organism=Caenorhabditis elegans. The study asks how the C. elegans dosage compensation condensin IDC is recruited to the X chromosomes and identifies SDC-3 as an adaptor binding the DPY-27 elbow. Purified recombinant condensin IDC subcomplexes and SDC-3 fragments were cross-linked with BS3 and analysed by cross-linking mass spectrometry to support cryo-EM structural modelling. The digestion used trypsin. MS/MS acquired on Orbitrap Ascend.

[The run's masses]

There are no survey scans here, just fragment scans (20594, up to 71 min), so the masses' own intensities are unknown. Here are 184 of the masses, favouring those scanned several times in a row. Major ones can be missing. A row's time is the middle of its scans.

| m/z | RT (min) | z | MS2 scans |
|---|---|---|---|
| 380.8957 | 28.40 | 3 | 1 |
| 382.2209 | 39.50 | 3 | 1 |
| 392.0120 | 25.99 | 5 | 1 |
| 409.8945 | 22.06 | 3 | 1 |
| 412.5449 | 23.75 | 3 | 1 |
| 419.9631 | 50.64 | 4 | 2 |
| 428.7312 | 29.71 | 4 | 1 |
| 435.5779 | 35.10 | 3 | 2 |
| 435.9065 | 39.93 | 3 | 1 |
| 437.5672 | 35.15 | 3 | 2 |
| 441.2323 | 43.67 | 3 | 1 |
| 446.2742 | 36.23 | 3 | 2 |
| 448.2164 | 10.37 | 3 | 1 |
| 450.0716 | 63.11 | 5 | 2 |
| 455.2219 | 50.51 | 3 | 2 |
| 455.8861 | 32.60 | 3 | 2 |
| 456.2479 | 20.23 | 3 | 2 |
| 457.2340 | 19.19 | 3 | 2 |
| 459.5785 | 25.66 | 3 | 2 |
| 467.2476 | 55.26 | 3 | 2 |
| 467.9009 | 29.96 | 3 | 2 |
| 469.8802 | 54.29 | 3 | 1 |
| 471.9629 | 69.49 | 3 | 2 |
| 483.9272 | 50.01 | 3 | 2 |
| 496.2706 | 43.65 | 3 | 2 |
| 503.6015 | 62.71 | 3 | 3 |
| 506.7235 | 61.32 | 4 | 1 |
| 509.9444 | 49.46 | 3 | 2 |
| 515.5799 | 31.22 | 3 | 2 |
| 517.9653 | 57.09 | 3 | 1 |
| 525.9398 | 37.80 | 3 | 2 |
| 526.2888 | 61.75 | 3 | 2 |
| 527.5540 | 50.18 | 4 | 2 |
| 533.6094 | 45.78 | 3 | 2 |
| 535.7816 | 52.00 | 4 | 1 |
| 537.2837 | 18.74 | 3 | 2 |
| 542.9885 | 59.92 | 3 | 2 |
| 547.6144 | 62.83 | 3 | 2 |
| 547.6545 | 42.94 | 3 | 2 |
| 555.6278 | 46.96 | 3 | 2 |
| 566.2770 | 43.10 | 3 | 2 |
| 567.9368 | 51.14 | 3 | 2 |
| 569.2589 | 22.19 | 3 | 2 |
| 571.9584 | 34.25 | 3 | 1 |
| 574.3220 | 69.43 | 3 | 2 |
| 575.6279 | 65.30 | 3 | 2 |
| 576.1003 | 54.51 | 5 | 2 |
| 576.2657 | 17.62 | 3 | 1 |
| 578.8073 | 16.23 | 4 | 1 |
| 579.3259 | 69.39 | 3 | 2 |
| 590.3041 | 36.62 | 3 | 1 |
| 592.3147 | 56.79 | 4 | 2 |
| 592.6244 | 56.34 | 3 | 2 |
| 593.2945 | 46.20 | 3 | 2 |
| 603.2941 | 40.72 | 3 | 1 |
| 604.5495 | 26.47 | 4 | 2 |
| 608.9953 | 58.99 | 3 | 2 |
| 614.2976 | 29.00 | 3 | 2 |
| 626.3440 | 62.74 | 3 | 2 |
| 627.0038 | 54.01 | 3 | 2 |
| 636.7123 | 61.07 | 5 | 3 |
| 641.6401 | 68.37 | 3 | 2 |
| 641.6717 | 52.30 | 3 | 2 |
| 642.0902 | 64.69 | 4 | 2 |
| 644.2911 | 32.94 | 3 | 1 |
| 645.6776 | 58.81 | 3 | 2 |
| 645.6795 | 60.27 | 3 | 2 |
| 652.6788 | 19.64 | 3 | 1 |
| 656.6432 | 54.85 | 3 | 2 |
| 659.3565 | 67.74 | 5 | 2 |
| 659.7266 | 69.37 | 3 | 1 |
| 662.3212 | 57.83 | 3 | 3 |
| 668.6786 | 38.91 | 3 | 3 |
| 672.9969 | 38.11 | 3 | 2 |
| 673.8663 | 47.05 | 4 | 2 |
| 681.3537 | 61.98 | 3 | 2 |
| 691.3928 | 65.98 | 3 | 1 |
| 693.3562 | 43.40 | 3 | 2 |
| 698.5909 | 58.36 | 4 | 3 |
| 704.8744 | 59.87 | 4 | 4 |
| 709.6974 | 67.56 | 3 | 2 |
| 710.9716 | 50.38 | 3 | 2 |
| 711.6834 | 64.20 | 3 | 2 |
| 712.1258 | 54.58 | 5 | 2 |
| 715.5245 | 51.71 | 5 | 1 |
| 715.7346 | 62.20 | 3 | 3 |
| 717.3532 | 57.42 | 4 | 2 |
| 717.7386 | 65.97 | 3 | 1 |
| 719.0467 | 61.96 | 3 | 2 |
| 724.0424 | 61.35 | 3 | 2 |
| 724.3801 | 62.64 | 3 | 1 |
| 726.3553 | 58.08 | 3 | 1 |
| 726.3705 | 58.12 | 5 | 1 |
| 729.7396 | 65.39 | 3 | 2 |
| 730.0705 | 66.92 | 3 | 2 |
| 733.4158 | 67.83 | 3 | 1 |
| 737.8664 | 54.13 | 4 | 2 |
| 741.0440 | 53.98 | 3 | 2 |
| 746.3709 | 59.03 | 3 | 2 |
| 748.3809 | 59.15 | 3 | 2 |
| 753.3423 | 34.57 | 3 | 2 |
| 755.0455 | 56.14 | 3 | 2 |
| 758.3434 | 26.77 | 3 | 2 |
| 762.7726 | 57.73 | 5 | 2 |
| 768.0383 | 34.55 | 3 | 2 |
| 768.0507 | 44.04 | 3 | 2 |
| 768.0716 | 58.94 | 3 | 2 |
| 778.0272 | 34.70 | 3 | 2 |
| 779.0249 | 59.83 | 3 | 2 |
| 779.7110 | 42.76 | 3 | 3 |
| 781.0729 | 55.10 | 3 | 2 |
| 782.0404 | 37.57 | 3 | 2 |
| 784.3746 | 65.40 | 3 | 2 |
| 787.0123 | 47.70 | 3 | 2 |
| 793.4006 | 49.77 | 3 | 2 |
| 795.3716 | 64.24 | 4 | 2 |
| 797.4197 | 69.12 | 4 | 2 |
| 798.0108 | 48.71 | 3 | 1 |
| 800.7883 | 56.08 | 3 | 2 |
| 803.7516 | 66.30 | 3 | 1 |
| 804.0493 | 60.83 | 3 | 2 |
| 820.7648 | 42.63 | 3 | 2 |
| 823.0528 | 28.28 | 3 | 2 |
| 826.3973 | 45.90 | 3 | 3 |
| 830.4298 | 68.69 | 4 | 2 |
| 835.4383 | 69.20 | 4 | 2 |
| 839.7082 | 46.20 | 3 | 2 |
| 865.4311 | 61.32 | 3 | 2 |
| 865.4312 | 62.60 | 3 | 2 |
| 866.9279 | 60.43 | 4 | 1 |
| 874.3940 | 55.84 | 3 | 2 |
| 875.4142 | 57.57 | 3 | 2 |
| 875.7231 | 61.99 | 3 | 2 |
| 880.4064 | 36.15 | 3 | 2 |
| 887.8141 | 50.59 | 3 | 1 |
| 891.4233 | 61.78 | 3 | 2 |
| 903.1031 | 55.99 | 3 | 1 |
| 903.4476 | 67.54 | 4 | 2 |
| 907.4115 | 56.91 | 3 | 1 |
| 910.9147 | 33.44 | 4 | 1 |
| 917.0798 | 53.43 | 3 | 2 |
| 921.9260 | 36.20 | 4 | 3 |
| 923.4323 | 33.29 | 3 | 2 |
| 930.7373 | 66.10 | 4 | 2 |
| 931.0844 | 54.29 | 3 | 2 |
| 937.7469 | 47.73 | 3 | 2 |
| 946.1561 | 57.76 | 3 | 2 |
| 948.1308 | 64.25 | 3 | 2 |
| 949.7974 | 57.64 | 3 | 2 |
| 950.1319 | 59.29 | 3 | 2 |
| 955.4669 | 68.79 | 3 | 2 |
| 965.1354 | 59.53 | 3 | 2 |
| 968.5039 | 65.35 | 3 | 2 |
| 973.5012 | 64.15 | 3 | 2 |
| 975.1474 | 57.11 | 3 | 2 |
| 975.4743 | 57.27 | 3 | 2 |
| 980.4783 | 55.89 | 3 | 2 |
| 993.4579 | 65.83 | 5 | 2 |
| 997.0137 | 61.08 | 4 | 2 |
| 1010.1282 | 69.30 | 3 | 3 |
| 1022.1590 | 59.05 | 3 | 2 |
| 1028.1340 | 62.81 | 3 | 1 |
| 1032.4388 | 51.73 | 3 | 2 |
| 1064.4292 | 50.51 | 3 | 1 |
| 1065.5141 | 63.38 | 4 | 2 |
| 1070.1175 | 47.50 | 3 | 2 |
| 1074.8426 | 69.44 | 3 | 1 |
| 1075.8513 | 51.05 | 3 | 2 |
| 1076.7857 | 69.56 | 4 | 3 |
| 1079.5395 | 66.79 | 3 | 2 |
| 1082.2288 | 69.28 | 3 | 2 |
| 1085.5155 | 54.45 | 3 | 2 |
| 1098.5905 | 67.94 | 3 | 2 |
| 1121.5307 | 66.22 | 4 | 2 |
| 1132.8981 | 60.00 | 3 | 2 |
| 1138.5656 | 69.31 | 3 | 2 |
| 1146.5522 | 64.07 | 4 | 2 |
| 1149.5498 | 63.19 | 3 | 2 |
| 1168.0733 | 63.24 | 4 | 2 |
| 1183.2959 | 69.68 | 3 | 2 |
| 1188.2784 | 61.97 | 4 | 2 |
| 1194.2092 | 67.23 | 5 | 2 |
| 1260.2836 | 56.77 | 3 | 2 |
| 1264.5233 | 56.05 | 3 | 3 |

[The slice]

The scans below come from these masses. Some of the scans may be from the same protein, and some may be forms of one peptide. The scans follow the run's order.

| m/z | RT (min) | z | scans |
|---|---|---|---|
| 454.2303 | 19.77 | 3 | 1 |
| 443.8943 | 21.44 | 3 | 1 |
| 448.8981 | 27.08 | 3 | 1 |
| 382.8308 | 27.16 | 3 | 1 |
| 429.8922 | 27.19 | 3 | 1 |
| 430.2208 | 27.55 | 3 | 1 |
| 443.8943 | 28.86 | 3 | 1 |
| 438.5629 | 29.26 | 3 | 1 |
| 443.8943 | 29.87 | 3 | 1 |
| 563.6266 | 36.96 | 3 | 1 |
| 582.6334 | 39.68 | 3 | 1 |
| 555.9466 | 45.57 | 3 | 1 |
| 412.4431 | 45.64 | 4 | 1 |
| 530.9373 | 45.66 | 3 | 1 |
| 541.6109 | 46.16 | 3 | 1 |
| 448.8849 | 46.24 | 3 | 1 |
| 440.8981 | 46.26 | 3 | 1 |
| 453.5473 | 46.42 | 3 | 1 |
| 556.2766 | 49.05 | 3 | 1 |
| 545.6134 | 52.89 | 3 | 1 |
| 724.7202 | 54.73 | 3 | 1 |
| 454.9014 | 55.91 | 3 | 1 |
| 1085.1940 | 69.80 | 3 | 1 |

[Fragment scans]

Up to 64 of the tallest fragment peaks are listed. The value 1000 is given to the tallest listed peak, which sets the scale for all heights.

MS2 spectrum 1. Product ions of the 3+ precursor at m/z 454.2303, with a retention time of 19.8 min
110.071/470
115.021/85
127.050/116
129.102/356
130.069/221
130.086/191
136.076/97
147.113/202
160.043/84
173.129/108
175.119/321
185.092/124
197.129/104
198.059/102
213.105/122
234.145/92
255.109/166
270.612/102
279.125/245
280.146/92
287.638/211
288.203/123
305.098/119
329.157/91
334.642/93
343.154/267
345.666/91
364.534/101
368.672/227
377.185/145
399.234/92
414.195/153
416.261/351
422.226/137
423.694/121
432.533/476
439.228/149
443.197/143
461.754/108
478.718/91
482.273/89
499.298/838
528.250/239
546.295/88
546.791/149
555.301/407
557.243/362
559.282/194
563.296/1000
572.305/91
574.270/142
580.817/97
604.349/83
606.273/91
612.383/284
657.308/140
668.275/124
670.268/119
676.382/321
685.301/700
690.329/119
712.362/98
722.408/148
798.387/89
Matches:
  [+57.0215]-DRNNQIM[+15.9949]QLR: 0.50
  D[+57.0215]RNNQIM[+15.9949]QLR: 0.20
Source protein: Condensin complex subunit 1 (dpy-28, Q9U2M1), if the peptide is right
Peak assignments under the best match:
mz,ion
175.119,y1+
270.612,b4-NH3++
279.125,b4++
288.203,y2+
329.157,b2+
334.642,b5-NH3++
343.154,b5++
399.234,y3-NH3+
416.261,y3+
443.197,b3+
499.298,y4-CH4SO+
557.243,b4+
563.296,y4+
612.383,y5-CH4SO+
657.308,a5+
668.275,b5-NH3+
676.382,y5+
685.301,b5+
798.387,b6+

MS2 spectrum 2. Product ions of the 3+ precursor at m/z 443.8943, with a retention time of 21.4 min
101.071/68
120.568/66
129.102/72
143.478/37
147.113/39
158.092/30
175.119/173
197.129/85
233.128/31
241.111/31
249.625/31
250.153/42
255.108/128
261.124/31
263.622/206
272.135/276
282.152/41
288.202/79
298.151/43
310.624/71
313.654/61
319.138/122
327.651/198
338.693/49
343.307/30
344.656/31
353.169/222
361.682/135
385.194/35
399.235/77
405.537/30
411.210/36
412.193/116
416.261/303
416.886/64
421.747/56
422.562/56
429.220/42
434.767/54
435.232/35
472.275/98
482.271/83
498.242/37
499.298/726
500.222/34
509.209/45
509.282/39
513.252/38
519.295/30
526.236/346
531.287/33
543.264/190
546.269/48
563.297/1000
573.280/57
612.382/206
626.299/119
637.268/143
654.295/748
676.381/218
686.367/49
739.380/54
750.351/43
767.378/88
Matches:
  [+26.0157]-DRNNQIM[+15.9949]QLR: 0.75
Source protein: Condensin complex subunit 1 (dpy-28, Q9U2M1), if the peptide is right
Peak assignments:
mz,ion
101.071,imm(Q)
158.092,y1-NH3+
175.119,y1+
250.153,y4-CH4SO++
255.108,b4-NH3++
261.124,int IM[+15.9949]
263.622,b4++
282.152,y4++
288.202,y2+
298.151,b2+
319.138,b5-NH3++
327.651,b5++
338.693,y5++
385.194,int RNN
399.235,y3-NH3+
412.193,b3+
416.261,y3+
422.562,p-CH4SO+++
498.242,a4+
499.298,y4-CH4SO+
509.209,b4-NH3+
513.252,int RNNQ
526.236,b4+
546.269,y4-NH3+
563.297,y4+
612.382,y5-CH4SO+
626.299,a5+
637.268,b5-NH3+
654.295,b5+
676.381,y5+
739.380,a6+
750.351,b6-NH3+
767.378,b6+

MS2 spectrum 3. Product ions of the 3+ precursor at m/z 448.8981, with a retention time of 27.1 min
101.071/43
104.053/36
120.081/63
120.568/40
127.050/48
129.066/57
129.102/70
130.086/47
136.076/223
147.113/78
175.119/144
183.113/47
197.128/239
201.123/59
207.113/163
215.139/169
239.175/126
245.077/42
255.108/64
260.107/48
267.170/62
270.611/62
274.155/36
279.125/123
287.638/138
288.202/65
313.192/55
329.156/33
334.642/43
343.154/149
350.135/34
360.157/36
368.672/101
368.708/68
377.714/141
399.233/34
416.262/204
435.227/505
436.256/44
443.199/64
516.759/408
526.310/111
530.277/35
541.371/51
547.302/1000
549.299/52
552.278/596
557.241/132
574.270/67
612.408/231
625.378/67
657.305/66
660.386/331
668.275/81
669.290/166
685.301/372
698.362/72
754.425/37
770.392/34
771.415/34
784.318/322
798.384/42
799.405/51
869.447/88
Matches:
  D[+57.0215]RNNQIMQLR: 0.35
  [+57.0215]-DRNNQIMQLR: 0.30
Source protein: Condensin complex subunit 1 (dpy-28, Q9U2M1), if the peptide is right
Peak assignments under the best match:
mz,ion
101.071,imm(Q)
104.053,imm(M)
175.119,y1+
270.611,b4-NH3++
274.155,y4++
279.125,b4++
288.202,y2+
329.156,b2+
334.642,b5-NH3++
343.154,b5++
399.233,y3-NH3+
416.262,y3+
443.199,b3+
530.277,y4-NH3+
547.302,y4+
557.241,b4+
657.305,a5+
660.386,y5+
668.275,b5-NH3+
685.301,b5+
770.392,a6+
771.415,y6-NH3+
798.384,b6+

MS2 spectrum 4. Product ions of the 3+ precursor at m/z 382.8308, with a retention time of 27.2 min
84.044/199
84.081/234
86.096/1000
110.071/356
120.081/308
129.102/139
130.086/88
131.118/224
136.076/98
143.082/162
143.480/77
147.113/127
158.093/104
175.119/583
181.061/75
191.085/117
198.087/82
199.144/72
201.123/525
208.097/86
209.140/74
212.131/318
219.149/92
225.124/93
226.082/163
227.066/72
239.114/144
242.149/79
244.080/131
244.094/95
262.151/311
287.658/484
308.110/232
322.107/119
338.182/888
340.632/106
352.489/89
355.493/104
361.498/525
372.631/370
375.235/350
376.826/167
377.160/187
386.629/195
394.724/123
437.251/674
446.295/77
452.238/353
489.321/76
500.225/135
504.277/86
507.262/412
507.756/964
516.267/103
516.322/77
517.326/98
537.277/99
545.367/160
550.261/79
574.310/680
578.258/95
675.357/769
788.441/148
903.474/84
Matches:
  M[+15.9949]SIEQELSR with a calcium ion in place of two protons (+37.947 Da) (unlocalised): 0.75
Source protein: Condensin complex subunit 1 (dpy-28, Q9U2M1), if the peptide is right
Peak assignments:
mz,ion
84.044,imm(E-H2O)
86.096,imm(L/I)
158.093,y1-NH3+
175.119,y1+
262.151,y2+
361.498,p-CH4SO+++
375.235,y3+
376.826,p-H2O+++
377.160,p-NH3+++
500.225,y8++
504.277,y4+

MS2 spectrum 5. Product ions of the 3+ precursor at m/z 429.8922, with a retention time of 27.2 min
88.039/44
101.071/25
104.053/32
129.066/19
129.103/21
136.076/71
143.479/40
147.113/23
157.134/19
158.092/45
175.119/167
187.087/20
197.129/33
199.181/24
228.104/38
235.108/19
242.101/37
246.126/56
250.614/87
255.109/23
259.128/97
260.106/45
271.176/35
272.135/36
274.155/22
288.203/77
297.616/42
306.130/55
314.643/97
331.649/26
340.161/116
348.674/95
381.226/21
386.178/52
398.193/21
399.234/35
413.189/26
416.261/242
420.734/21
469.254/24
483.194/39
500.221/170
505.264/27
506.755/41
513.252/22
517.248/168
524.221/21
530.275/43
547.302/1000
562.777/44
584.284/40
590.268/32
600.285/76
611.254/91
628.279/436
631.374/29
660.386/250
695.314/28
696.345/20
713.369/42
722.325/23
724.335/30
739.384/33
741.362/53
Matches:
  DRNNQIMQLR: 0.99
Source protein: Condensin complex subunit 1 (dpy-28, Q9U2M1)
Peak assignments:
mz,ion
88.039,a1+
101.071,imm(Q)
104.053,imm(M)
158.092,y1-NH3+
175.119,y1+
242.101,b4-NH3++
250.614,b4++
255.109,b2-NH3+
260.106,int MQ
271.176,y2-NH3+
272.135,b2+
274.155,y4++
288.203,y2+
306.130,b5-NH3++
314.643,b5++
386.178,b3+
399.234,y3-NH3+
416.261,y3+
483.194,b4-NH3+
500.221,b4+
513.252,int RNNQ
530.275,y4-NH3+
547.302,y4+
600.285,a5+
611.254,b5-NH3+
628.279,b5+
660.386,y5+
713.369,a6+
724.335,b6-NH3+
741.362,b6+

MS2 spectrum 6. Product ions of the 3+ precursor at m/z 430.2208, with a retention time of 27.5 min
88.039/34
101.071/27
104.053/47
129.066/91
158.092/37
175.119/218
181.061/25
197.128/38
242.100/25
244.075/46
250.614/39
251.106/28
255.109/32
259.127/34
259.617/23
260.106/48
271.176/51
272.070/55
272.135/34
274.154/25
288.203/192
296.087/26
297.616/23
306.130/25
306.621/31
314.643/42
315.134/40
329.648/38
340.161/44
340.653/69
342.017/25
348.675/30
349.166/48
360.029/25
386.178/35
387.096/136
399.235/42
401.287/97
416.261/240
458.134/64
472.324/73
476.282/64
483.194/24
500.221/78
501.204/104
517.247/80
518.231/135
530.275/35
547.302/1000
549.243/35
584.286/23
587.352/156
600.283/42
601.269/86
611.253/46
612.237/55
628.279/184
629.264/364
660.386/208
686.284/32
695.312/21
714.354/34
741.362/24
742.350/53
Relative to scan 5, this peptide measures about 0.99 Da heavier. The peaks in common include scan 5's b4+, b4++, y1+, y2+, y3+, y4+, y4++ and y5+. Shifted by that mass, divided by the ion's charge: that scan's b5+ to 629.264, b5++ to 315.134, b6+ to 742.350.
Matches:
  DRNNQ[+0.9840]IMQLR: 0.60
  DRNN[+0.9840]QIMQLR: 0.35
Source protein: Condensin complex subunit 1 (dpy-28, Q9U2M1)
Peak assignments under the best match:
mz,ion
88.039,a1+
101.071,imm(Q)
104.053,imm(M)
158.092,y1-NH3+
175.119,y1+
242.100,b4-NH3++
250.614,b4++
255.109,b2-NH3+
260.106,int MQ
271.176,y2-NH3+
272.135,b2+
274.154,y4++
288.203,y2+
306.130,b5-H2O++
306.621,b5-NH3++
315.134,b5++
386.178,b3+
399.235,y3-NH3+
416.261,y3+
483.194,b4-NH3+
500.221,b4+
530.275,y4-NH3+
547.302,y4+
601.269,a5+
611.253,b5-H2O+
612.237,b5-NH3+
629.264,b5+
660.386,y5+
714.354,a6+
742.350,b6+

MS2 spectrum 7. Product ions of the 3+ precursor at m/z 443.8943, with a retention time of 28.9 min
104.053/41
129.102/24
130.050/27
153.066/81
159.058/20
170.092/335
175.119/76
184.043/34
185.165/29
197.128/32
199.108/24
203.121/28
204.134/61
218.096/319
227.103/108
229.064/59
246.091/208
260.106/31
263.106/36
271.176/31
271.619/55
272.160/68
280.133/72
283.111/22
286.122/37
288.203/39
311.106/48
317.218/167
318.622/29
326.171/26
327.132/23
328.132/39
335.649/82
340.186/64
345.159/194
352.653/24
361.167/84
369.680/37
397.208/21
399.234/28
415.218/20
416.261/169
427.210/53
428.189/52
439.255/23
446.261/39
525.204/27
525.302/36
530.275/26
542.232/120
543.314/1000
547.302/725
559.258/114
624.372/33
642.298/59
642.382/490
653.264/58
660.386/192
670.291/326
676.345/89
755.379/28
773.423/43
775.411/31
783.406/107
Against scan 5, this peptide measures about 42.01 Da heavier. Recurring here: that scan's y1+, y2+, y3+, y4+ and y5+. Shifted by that mass, divided by the ion's charge: scan 5's b3+ to 428.189, b4+ to 542.232, b4++ to 271.619, b5+ to 670.291, b5++ to 335.649.
Matches:
  [+42.0106]-DRNNQIMQLR: 0.80
Source protein: Condensin complex subunit 1 (dpy-28, Q9U2M1), if the peptide is right
Peak assignments:
mz,ion
104.053,imm(M)
130.050,a1+
175.119,y1+
263.106,b4-NH3++
271.176,y2-NH3+
271.619,b4++
288.203,y2+
327.132,b5-NH3++
335.649,b5++
399.234,y3-NH3+
416.261,y3+
428.189,b3+
525.204,b4-NH3+
530.275,y4-NH3+
542.232,b4+
547.302,y4+
642.298,a5+
653.264,b5-NH3+
660.386,y5+
670.291,b5+

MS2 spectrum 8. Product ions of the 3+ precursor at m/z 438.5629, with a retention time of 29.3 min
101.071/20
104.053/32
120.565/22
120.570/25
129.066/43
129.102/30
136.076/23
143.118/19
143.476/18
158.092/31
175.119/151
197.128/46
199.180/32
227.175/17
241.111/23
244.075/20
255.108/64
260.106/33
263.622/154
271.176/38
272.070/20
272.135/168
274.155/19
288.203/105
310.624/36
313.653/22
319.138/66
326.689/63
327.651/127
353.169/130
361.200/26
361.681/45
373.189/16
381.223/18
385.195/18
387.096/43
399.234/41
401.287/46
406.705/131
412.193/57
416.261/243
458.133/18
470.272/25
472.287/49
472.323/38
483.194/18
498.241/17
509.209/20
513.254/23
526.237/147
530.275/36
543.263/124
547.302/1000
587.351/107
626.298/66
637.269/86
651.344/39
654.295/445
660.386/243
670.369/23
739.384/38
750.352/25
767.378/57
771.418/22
Relative to scan 5, this peptide measures about 26.01 Da heavier. Recurring here: that scan's y1+, y2+, y3+, y4+, y4++ and y5+. Moved by the same mass, divided by the ion's charge: that scan's b3+ to 412.193, b4+ to 526.237, b4++ to 263.622, b5+ to 654.295, b5++ to 327.651.
Matches:
  [+26.0157]-DRNNQIMQLR: 0.65
Source protein: Condensin complex subunit 1 (dpy-28, Q9U2M1), if the peptide is right
Peak assignments:
mz,ion
101.071,imm(Q)
104.053,imm(M)
158.092,y1-NH3+
175.119,y1+
255.108,b4-NH3++
260.106,int MQ
263.622,b4++
271.176,y2-NH3+
274.155,y4++
288.203,y2+
319.138,b5-NH3++
327.651,b5++
373.189,int QIM
385.195,int RNN
399.234,y3-NH3+
412.193,b3+
416.261,y3+
498.241,a4+
509.209,b4-NH3+
513.254,int RNNQ
526.237,b4+
530.275,y4-NH3+
547.302,y4+
626.298,a5+
637.269,b5-NH3+
654.295,b5+
660.386,y5+
739.384,a6+
750.352,b6-NH3+
767.378,b6+
771.418,y6-NH3+

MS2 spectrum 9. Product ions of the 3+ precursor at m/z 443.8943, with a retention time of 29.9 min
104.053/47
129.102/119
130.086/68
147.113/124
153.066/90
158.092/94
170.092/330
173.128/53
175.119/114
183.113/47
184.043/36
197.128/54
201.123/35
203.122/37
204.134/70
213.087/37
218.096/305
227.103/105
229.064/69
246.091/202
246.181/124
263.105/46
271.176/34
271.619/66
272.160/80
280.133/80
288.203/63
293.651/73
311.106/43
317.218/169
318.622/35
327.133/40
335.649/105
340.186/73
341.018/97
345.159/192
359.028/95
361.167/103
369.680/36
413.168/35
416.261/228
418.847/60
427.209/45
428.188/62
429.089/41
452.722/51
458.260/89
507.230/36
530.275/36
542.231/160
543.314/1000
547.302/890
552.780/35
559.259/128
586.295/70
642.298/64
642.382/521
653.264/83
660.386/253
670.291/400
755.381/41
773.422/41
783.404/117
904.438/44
Relative to scan 5, this peptide measures about 42.01 Da heavier. Shared peaks include that scan's y1+, y2+, y3+, y4+ and y5+. Moved by the same mass, divided by the ion's charge: that scan's b3+ to 428.188, b4+ to 542.231, b4++ to 271.619, b5+ to 670.291, b5++ to 335.649.
Matches:
  [+42.0106]-DRNNQIMQLR: 0.70
Source protein: Condensin complex subunit 1 (dpy-28, Q9U2M1), if the peptide is right
Peak assignments:
mz,ion
104.053,imm(M)
158.092,y1-NH3+
175.119,y1+
263.105,b4-NH3++
271.176,y2-NH3+
271.619,b4++
288.203,y2+
327.133,b5-NH3++
335.649,b5++
416.261,y3+
428.188,b3+
530.275,y4-NH3+
542.231,b4+
547.302,y4+
642.298,a5+
653.264,b5-NH3+
660.386,y5+
670.291,b5+

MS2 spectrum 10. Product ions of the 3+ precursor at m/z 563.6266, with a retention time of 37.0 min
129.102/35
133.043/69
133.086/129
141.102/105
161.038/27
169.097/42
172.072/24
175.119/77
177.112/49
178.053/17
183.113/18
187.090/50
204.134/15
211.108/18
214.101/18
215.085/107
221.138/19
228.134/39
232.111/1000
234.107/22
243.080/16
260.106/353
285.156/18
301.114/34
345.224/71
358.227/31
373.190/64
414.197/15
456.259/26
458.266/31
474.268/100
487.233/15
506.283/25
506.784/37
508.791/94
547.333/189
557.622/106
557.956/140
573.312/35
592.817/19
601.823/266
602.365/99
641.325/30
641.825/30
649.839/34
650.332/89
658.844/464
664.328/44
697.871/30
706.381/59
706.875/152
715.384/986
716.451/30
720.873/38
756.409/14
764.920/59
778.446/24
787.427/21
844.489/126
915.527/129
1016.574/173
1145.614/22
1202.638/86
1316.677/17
Matches:
  C[+57.0215]VLNGETAEIKEGIR: 0.99
Source protein: Condensin complex subunit 1 (dpy-28, Q9U2M1)
Peak assignments:
mz,ion
133.043,a1+
172.072,int NG
175.119,y1+
228.134,int LN
232.111,a2+
260.106,b2+
285.156,int LNG
301.114,int NGE
345.224,y3+
358.227,y6++
373.190,b3+
414.197,int LNGE
456.259,y4-H2O+
458.266,y8++
474.268,y4+
487.233,b4+
508.791,y9++
557.622,p-H2O+++
557.956,p-NH3+++
573.312,y10++
592.817,y11-H2O++
601.823,y11++
602.365,y5+
649.839,y12-H2O++
650.332,y12-NH3++
658.844,y12++
706.381,y13-H2O++
706.875,y13-NH3++
715.384,y13++
756.409,y14-NH3++
764.920,y14++
844.489,y7+
915.527,y8+
1016.574,y9+
1145.614,y10+
1202.638,y11+
1316.677,y12+

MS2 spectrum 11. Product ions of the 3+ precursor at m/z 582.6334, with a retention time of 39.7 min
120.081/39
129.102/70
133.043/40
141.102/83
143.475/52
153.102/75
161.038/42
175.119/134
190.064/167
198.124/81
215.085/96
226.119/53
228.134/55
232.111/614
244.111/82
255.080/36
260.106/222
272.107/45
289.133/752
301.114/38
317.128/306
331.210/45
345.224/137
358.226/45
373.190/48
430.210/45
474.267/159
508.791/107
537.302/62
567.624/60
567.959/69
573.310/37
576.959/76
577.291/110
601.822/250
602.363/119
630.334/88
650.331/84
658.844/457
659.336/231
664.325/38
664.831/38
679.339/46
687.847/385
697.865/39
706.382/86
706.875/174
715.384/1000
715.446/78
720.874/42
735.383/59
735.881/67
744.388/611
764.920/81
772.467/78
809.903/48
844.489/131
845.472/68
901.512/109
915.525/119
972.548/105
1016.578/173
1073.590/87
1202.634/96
Compared with scan 10, the neutral mass is about 57.02 Da heavier. Shared peaks include scan 10's y9+, y9++, y10++, y11+, y11++, y12++, y13++ and y14++. Moved by the same mass: scan 10's b2+ to 317.128, b3+ to 430.210.
Matches:
  [+57.0215]-C[+57.0215]VLNGETAEIKEGIR: 0.70
Source protein: Condensin complex subunit 1 (dpy-28, Q9U2M1), if the peptide is right
Peak assignments:
mz,ion
133.043,imm(C(cam))
175.119,y1+
190.064,a1+
228.134,int LN
289.133,a2+
301.114,int NGE
317.128,b2+
345.224,y3+
358.226,y6++
430.210,b3+
474.267,y4+
508.791,y9++
573.310,y10++
576.959,p-NH3+++
577.291,p-NH3+++ M+1
601.822,y11++
602.363,y5+
650.331,y12-NH3++
658.844,y12++
706.382,y13-H2O++
706.875,y13-NH3++
715.384,y13++
715.446,y6+
764.920,y14++
844.489,y7+
915.525,y8+
1016.578,y9+
1202.634,y11+

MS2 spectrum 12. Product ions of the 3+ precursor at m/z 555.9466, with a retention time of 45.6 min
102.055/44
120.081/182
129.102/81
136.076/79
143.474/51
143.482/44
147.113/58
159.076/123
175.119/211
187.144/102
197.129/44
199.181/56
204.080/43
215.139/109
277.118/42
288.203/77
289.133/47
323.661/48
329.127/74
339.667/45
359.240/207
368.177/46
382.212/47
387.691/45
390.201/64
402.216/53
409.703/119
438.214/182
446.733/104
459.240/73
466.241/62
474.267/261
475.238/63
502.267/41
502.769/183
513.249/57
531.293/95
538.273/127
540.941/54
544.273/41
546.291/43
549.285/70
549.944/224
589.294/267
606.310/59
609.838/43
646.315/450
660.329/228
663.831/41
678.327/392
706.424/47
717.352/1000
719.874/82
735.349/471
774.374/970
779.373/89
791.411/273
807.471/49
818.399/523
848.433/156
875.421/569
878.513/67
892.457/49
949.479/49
Matches:
  C[+57.0215]KLFEITGAD[+57.0215]DAIR: 0.65
  C[+57.0215]KLFEITGADD[+57.0215]AIR: 0.05
Source protein: Condensin complex subunit 1 (dpy-28, Q9U2M1), if the peptide is right
Peak assignments under the best match:
mz,ion
102.055,imm(E)
120.081,imm(F)
159.076,int TG
175.119,y1+
187.144,int IT-CO
197.129,int IT-H2O
215.139,int IT
277.118,int FE
288.203,y2+
289.133,b2+
323.661,y5++
339.667,b5++
359.240,y3+
387.691,y7++
390.201,int LFE
402.216,b3+
438.214,y8++
446.733,b7++
466.241,b8-H2O++
474.267,y4+
549.285,b4+
549.944,p-H2O+++
646.315,y5+
678.327,b5+
717.352,y6+
774.374,y7+
791.411,b6+
875.421,y8+
892.457,b7+
949.479,b8+

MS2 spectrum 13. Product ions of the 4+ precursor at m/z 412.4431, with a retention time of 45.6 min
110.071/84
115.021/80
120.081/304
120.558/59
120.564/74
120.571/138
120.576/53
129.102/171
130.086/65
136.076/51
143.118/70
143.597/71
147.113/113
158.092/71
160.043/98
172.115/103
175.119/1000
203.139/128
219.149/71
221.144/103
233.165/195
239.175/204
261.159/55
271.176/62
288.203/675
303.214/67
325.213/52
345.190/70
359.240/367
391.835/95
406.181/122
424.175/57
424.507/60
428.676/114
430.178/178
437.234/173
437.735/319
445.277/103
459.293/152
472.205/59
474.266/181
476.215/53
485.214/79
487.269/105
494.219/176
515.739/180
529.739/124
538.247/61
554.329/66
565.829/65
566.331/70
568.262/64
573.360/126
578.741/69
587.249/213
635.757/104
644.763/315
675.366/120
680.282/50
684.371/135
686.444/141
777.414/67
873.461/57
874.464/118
Matches:
  C[+57.0215]KLFEITGADDAIR with a calcium ion in place of two protons (+37.947 Da); the site is not settled: 0.40
Source protein: Condensin complex subunit 1 (dpy-28, Q9U2M1), if the peptide is right
Peak assignments:
mz,ion
120.081,imm(F)
158.092,y1-NH3+
175.119,y1+
233.165,int LF-CO
261.159,int LF
271.176,y2-NH3+
288.203,y2+
359.240,y3+
406.181,b6-H2O++
474.266,y4+
485.214,b8-H2O++
494.219,b8++
529.739,b9++
578.741,b10-NH3++
587.249,b10++
635.757,b11-H2O++
644.763,b11++
680.282,b12++

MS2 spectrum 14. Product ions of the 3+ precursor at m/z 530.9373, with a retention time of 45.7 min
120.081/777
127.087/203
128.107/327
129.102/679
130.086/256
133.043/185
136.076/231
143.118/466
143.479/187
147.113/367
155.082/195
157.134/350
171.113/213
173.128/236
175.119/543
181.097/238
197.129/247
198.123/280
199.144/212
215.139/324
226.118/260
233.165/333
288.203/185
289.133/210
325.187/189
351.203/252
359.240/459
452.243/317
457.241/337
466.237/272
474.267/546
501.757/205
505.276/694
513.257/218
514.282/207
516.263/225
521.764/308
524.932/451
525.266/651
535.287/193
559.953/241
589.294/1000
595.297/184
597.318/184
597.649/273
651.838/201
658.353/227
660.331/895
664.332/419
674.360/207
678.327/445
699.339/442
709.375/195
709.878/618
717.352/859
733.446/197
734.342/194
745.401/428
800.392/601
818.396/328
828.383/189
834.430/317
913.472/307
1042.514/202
Matches: no peptide assigned

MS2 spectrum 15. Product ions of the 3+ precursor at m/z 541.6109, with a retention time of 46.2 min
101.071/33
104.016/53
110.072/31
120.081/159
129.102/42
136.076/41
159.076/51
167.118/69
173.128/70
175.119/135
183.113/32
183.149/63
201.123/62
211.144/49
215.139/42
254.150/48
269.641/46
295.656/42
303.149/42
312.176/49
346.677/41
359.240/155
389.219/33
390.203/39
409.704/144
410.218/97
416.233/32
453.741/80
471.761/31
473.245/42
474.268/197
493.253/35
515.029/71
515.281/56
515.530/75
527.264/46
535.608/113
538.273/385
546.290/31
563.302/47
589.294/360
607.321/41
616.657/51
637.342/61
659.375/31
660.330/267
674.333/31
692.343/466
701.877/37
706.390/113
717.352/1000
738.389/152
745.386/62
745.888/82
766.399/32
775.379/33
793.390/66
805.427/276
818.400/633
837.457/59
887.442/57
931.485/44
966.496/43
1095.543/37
Matches:
  C[+57.0215]K[+14.0157]LFEITGADDAIR: 0.90
Source protein: Condensin complex subunit 1 (dpy-28, Q9U2M1)
Peak assignments:
mz,ion
120.081,imm(F)
159.076,int TG
175.119,y1+
215.139,int IT
303.149,b2+
346.677,b5++
359.240,y3+
390.203,int LFE
409.704,y8++
416.233,b3+
453.741,b7++
473.245,b8-H2O++
474.268,y4+
535.608,p-H2O+++
563.302,b4+
589.294,y5+
660.330,y6+
674.333,b5-H2O+
692.343,b5+
717.352,y7+
805.427,b6+
818.400,y8+
931.485,y9+

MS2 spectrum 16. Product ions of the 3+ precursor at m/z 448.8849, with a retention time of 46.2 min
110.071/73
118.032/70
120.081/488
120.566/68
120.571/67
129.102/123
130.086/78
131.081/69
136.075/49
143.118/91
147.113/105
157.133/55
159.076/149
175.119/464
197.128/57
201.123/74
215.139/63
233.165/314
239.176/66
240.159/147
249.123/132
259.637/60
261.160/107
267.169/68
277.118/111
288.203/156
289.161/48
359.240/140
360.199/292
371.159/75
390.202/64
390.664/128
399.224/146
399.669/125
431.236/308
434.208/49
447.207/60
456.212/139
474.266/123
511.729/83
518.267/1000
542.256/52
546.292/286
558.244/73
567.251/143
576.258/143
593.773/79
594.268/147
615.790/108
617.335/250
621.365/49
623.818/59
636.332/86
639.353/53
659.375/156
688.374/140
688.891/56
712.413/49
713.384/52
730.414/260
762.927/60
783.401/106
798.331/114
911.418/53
Compared with scan 15, this peptide measures about 278.18 Da lighter. The peaks in common include scan 15's y1+, y3+ and y4+.
Matches:
  LFEITGADDAIR + an aluminium ion in place of three protons (+23.958 Da) (site open): 0.90
Source protein: Condensin complex subunit 1 (dpy-28, Q9U2M1)
Peak assignments:
mz,ion
120.081,imm(F)
175.119,y1+
233.165,a2+
261.160,b2+
288.203,y2+
359.240,y3+
371.159,y7++
390.202,b3+
474.266,y4+

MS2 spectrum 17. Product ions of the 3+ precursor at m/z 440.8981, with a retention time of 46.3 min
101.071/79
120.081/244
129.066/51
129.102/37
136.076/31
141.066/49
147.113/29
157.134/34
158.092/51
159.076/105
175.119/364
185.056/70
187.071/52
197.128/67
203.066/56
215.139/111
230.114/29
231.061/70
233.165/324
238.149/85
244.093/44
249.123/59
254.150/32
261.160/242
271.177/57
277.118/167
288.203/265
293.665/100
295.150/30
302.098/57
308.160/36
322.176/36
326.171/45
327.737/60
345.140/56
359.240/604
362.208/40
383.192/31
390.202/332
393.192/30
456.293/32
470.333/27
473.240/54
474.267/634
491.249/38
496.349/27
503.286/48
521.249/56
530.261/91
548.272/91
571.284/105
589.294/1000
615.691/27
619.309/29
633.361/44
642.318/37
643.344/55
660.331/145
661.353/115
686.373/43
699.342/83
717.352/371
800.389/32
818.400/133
Relative to scan 16, this peptide measures about 23.96 Da lighter. Recurring here: scan 16's b2+, b3+, y1+, y2+, y3+ and y4+.
Matches:
  LFEITGADDAIR: 0.99
Source protein: Condensin complex subunit 1 (dpy-28, Q9U2M1)
Peak assignments:
mz,ion
101.071,int GA-CO
120.081,imm(F)
129.066,int GA
141.066,int TG-H2O
158.092,y1-NH3+
159.076,int TG
175.119,y1+
187.071,int AD
197.128,int IT-H2O
203.066,int DD-CO
215.139,int IT
230.114,int TGA
231.061,int DD
233.165,a2+
244.093,int GAD
249.123,int FE-CO
261.160,b2+
271.177,y2-NH3+
277.118,int FE
288.203,y2+
295.150,y5++
302.098,int ADD
345.140,int TGAD
359.240,y3+
362.208,a3+
390.202,b3+
474.267,y4+
491.249,int FEIT
503.286,b4+
571.284,y5-H2O+
589.294,y5+
633.361,a6+
642.318,y6-H2O+
643.344,b6-H2O+
660.331,y6+
661.353,b6+
699.342,y7-H2O+
717.352,y7+
800.389,y8-H2O+
818.400,y8+

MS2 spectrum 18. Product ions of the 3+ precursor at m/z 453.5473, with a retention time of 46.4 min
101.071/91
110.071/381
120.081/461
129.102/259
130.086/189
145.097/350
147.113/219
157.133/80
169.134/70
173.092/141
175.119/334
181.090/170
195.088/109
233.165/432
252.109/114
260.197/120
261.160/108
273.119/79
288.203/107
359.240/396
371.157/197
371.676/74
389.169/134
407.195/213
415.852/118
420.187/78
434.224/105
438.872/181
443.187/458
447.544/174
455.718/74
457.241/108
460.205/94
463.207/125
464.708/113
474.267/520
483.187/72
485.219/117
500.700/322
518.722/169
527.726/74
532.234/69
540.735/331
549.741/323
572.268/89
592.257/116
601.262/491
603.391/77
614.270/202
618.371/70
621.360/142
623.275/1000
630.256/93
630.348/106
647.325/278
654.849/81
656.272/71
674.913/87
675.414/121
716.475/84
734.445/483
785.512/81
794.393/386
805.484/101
Against scan 17, the neutral mass is about 37.95 Da heavier. The peaks in common include scan 17's b2+, y1+, y2+, y3+ and y4+.
Matches:
  LFEITGADDAIR plus a calcium ion in place of two protons (+37.947 Da), site not determined: 0.90
Source protein: Condensin complex subunit 1 (dpy-28, Q9U2M1)
Peak assignments:
mz,ion
120.081,imm(F)
175.119,y1+
233.165,a2+
261.160,b2+
288.203,y2+
359.240,y3+
415.852,y11+++
447.544,p-H2O+++
457.241,y4-NH3+
474.267,y4+
485.219,y9++
540.735,y10-H2O++
549.741,y10++
614.270,y11-H2O++
623.275,y11++

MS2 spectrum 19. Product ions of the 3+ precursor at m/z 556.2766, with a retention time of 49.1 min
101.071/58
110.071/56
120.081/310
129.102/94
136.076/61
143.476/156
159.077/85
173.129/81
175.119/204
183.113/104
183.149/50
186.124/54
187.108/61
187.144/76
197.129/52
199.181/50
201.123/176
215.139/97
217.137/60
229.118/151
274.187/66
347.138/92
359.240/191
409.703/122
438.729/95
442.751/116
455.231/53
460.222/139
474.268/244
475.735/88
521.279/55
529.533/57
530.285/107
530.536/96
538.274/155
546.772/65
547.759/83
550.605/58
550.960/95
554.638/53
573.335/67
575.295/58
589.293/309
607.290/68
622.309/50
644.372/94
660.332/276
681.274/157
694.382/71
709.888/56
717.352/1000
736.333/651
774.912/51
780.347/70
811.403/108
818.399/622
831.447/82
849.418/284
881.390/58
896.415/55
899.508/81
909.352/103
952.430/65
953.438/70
Compared with scan 15, this peptide measures about 44.00 Da heavier. Shared peaks include scan 15's y1+, y3+, y4+, y5+, y6+, y7+, y8+ and y8++. Shifted by that mass: that scan's b2+ to 347.138, b3+ to 460.222, b4+ to 607.290, b5+ to 736.333, b6+ to 849.418.
Matches:
  C[+57.0215]K[+58.0055]LFEITGADDAIR: 0.75
Source protein: Condensin complex subunit 1 (dpy-28, Q9U2M1), if the peptide is right
Peak assignments:
mz,ion
120.081,imm(F)
159.077,int TG
175.119,y1+
187.144,int IT-CO
197.129,int IT-H2O
215.139,int IT
347.138,b2+
359.240,y3+
409.703,y8++
460.222,b3+
474.268,y4+
475.735,b7++
550.605,p-NH3+++
589.293,y5+
607.290,b4+
660.332,y6+
717.352,y7+
736.333,b5+
818.399,y8+
849.418,b6+

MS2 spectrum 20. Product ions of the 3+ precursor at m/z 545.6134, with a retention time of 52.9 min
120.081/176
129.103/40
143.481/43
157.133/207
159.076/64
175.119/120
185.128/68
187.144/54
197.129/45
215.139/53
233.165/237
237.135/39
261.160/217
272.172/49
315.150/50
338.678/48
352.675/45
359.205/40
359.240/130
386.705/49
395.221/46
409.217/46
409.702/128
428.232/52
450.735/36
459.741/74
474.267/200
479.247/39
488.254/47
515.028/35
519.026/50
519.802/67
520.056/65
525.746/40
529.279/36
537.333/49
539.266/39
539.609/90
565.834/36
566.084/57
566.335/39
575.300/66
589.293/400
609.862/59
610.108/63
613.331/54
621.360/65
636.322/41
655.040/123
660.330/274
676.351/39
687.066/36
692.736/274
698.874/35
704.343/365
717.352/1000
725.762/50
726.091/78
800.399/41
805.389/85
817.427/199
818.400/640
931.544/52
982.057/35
Relative to scan 15, this peptide measures about 12.01 Da heavier. The peaks in common include scan 15's y1+, y3+, y4+, y5+, y6+, y7+, y8+ and y8++. Shifted by that mass, divided by the ion's charge: that scan's b2+ to 315.150, b3+ to 428.232, b4+ to 575.300, b5+ to 704.343, b5++ to 352.675.
Matches:
  [+26.0157]-C[+57.0215]KLFEITGADDAIR: 0.90
Source protein: Condensin complex subunit 1 (dpy-28, Q9U2M1)
Peak assignments:
mz,ion
120.081,imm(F)
157.133,int AI-CO
159.076,int TG
175.119,y1+
185.128,int AI
187.144,int IT-CO
197.129,int IT-H2O
215.139,int IT
233.165,int LF-CO
261.160,int LF
315.150,b2+
352.675,b5++
359.240,y3+
409.217,b6++
409.702,y8++
428.232,b3+
450.735,b7-H2O++
459.741,b7++
474.267,y4+
479.247,b8-H2O++
488.254,b8++
539.609,p-H2O+++
575.300,b4+
589.293,y5+
660.330,y6+
676.351,a5+
704.343,b5+
717.352,y7+
800.399,b6-NH3+
817.427,b6+
818.400,y8+

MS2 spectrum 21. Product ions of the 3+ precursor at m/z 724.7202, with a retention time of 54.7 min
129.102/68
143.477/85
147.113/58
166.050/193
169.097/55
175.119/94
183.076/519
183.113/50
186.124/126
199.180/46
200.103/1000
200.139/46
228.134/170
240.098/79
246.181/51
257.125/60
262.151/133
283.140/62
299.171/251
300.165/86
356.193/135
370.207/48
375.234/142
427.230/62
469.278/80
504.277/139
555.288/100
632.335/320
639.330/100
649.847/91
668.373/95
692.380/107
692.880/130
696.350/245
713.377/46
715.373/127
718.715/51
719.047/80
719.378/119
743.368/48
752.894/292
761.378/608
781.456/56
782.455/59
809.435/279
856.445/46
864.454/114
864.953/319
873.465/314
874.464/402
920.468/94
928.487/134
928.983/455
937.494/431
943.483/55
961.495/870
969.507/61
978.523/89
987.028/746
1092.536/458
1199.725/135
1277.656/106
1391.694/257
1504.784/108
Matches:
  AQVQQLINK[+57.0215]MSIEQELSR: 0.90
Source protein: Condensin complex subunit 1 (dpy-28, Q9U2M1)
Peak assignments:
mz,ion
175.119,y1+
183.076,b2-NH3+
200.103,b2+
200.139,int QV-CO
228.134,int QV
257.125,int QQ
262.151,y2+
299.171,b3+
300.165,int NK[+57.0215]
356.193,int QVQ
370.207,int QQL
375.234,y3+
427.230,b4+
469.278,int VQQL
504.277,y4+
555.288,b5+
632.335,y5+
639.330,y10++
649.847,b11++
668.373,b6+
696.350,y11++
718.715,p-H2O+++
719.047,p-NH3+++
719.378,p-NH3+++ M+1
743.368,y6-H2O+
752.894,y12++
761.378,y6+
781.456,b7+
809.435,y13++
856.445,y7-H2O+
864.454,y14-H2O++
864.953,y14-NH3++
873.465,y14++
874.464,y7+
928.487,y15-H2O++
928.983,y15-NH3++
937.494,y15++
943.483,y8-H2O+
961.495,y8+
978.523,y16-NH3++
987.028,y16++
1092.536,y9+
1277.656,y10+
1391.694,y11+
1504.784,y12+

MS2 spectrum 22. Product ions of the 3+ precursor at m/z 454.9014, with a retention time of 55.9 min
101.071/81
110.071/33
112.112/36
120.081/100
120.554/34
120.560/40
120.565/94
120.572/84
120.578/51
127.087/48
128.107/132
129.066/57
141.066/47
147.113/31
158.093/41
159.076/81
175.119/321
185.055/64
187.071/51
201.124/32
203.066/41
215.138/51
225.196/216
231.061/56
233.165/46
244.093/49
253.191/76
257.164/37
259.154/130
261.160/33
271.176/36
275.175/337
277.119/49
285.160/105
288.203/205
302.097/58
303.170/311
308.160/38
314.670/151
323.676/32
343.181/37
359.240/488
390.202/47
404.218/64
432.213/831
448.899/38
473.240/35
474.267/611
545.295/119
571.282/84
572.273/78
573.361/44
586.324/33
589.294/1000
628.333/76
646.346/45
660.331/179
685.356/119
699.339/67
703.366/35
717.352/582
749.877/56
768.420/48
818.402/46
Against scan 17, this peptide measures about 42.01 Da heavier. The peaks in common include scan 17's y1+, y2+, y3+, y4+, y5+, y6+, y7+ and y8+. Moved by the same mass: scan 17's b2+ to 303.170, b3+ to 432.213, b4+ to 545.295, b6+ to 703.366.
Matches:
  [+42.0106]-LFEITGADDAIR: 0.90
Source protein: Condensin complex subunit 1 (dpy-28, Q9U2M1)
Peak assignments:
mz,ion
101.071,int GA-CO
120.081,imm(F)
128.107,a1+
129.066,int GA
141.066,int TG-H2O
158.093,y1-NH3+
159.076,int TG
175.119,y1+
187.071,int AD
203.066,int DD-CO
215.138,int IT
231.061,int DD
244.093,int GAD
271.176,y2-NH3+
275.175,a2+
277.119,int FE
285.160,b2-H2O+
288.203,y2+
302.097,int ADD
303.170,b2+
359.240,y3+
390.202,int FEI
404.218,a3+
432.213,b3+
448.899,p-H2O+++
474.267,y4+
545.295,b4+
571.282,y5-H2O+
572.273,y5-NH3+
589.294,y5+
628.333,b5-H2O+
646.346,b5+
660.331,y6+
685.356,b6-H2O+
699.339,y7-H2O+
703.366,b6+
717.352,y7+
818.402,y8+

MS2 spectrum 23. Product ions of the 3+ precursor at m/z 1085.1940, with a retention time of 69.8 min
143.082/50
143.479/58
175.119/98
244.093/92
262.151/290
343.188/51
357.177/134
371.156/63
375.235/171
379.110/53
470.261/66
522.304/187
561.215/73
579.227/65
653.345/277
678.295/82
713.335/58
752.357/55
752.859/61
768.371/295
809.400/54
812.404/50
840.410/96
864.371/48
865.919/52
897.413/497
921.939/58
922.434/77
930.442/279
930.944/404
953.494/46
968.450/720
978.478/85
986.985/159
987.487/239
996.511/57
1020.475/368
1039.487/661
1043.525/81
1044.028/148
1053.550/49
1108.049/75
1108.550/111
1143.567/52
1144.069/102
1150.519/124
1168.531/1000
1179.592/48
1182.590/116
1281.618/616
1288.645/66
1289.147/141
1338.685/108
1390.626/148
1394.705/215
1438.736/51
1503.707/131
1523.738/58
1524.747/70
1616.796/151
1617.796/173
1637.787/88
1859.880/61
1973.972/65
Matches:
  SMC[+57.0215]SLVWRPSADILNELIEAAEDMFISR: 0.99
Source protein: Condensin complex subunit 1 (dpy-28, Q9U2M1)
Peak assignments:
mz,ion
143.082,int AA
175.119,y1+
244.093,int NE
262.151,y2+
343.188,int WR
357.177,int LNE
371.156,int PSAD
375.235,y3+
379.110,b3+
470.261,int ILNE
522.304,y4+
561.215,b5-H2O+
579.227,b5+
653.345,y5+
678.295,b6+
752.357,b13++
752.859,b13++ M+1
768.371,y6+
864.371,b7+
865.919,b15++
897.413,y7+
930.442,b16++
930.944,b16++ M+1
968.450,y8+
978.478,b17-NH3++
986.985,b17++
987.487,b17++ M+1
1020.475,b8+
1039.487,y9+
1043.525,b18++
1044.028,b18++ M+1
1108.049,b19++
1108.550,y20-H2O++
1143.567,b20++
1144.069,b20++ M+1
1150.519,y10-H2O+
1168.531,y10+
1281.618,y11+
1288.645,y22++
1289.147,y22++ M+1
1390.626,b12+
1394.705,y12+
1503.707,b13+
1523.738,y13+
1524.747,y13+ M+1
1616.796,b14+
1617.796,b14+ M+1
1637.787,y14+
1859.880,b16+

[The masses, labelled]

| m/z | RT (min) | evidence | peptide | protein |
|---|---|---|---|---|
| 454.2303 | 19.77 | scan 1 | [+57.0215]-DRNNQIM[+15.9949]QLR (uncertain) | dpy-28, if the peptide is right |
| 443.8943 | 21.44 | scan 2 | [+26.0157]-DRNNQIM[+15.9949]QLR (uncertain) | dpy-28, if the peptide is right |
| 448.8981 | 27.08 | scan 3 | D[+57.0215]RNNQIMQLR (only a guess) | dpy-28, if the peptide is right |
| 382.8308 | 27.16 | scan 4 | M[+15.9949]SIEQELSR with a calcium ion in place of two protons (+37.947 Da); the site is not settled (uncertain) | dpy-28, if the peptide is right |
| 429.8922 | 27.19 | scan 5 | DRNNQIMQLR | dpy-28 |
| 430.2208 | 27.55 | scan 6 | DRNNQ[+0.9840]IMQLR (site uncertain) | dpy-28 |
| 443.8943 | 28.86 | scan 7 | [+42.0106]-DRNNQIMQLR (uncertain) | dpy-28, if the peptide is right |
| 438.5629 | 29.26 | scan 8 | [+26.0157]-DRNNQIMQLR (uncertain) | dpy-28, if the peptide is right |
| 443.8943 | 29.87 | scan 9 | [+42.0106]-DRNNQIMQLR (uncertain) | dpy-28, if the peptide is right |
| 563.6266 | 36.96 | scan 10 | C[+57.0215]VLNGETAEIKEGIR | dpy-28 |
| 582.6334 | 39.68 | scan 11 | [+57.0215]-C[+57.0215]VLNGETAEIKEGIR (uncertain) | dpy-28, if the peptide is right |
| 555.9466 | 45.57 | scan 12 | C[+57.0215]KLFEITGAD[+57.0215]DAIR (uncertain) | dpy-28, if the peptide is right |
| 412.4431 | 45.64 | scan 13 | C[+57.0215]KLFEITGADDAIR with a calcium ion in place of two protons (+37.947 Da) (unlocalised) (only a guess) | dpy-28, if the peptide is right |
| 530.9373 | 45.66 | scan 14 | unlabelled | - |
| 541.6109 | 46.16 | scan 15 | C[+57.0215]K[+14.0157]LFEITGADDAIR | dpy-28 |
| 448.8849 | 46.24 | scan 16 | LFEITGADDAIR plus an aluminium ion in place of three protons (+23.958 Da), site not determined | dpy-28 |
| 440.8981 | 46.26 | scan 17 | LFEITGADDAIR | dpy-28 |
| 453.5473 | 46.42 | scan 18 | LFEITGADDAIR with a calcium ion in place of two protons (+37.947 Da) (unlocalised) | dpy-28 |
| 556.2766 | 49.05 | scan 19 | C[+57.0215]K[+58.0055]LFEITGADDAIR (uncertain) | dpy-28, if the peptide is right |
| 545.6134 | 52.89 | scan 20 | [+26.0157]-C[+57.0215]KLFEITGADDAIR | dpy-28 |
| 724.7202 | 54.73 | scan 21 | AQVQQLINK[+57.0215]MSIEQELSR | dpy-28 |
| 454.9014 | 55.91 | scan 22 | [+42.0106]-LFEITGADDAIR | dpy-28 |
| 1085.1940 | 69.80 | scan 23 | SMC[+57.0215]SLVWRPSADILNELIEAAEDMFISR | dpy-28 |

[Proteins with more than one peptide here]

- Scans 5, 6, 10, 15, 16, 17, 18, 20, 21, 22 and 23: 6 peptides of Condensin complex subunit 1 (dpy-28, Q9U2M1). These scans cover residues 672-699, 707-721 and 726-767 of its 1499 residues. Scans 1, 2, 3, 4, 7, 8, 9, 11, 12, 13 and 19 may belong here too.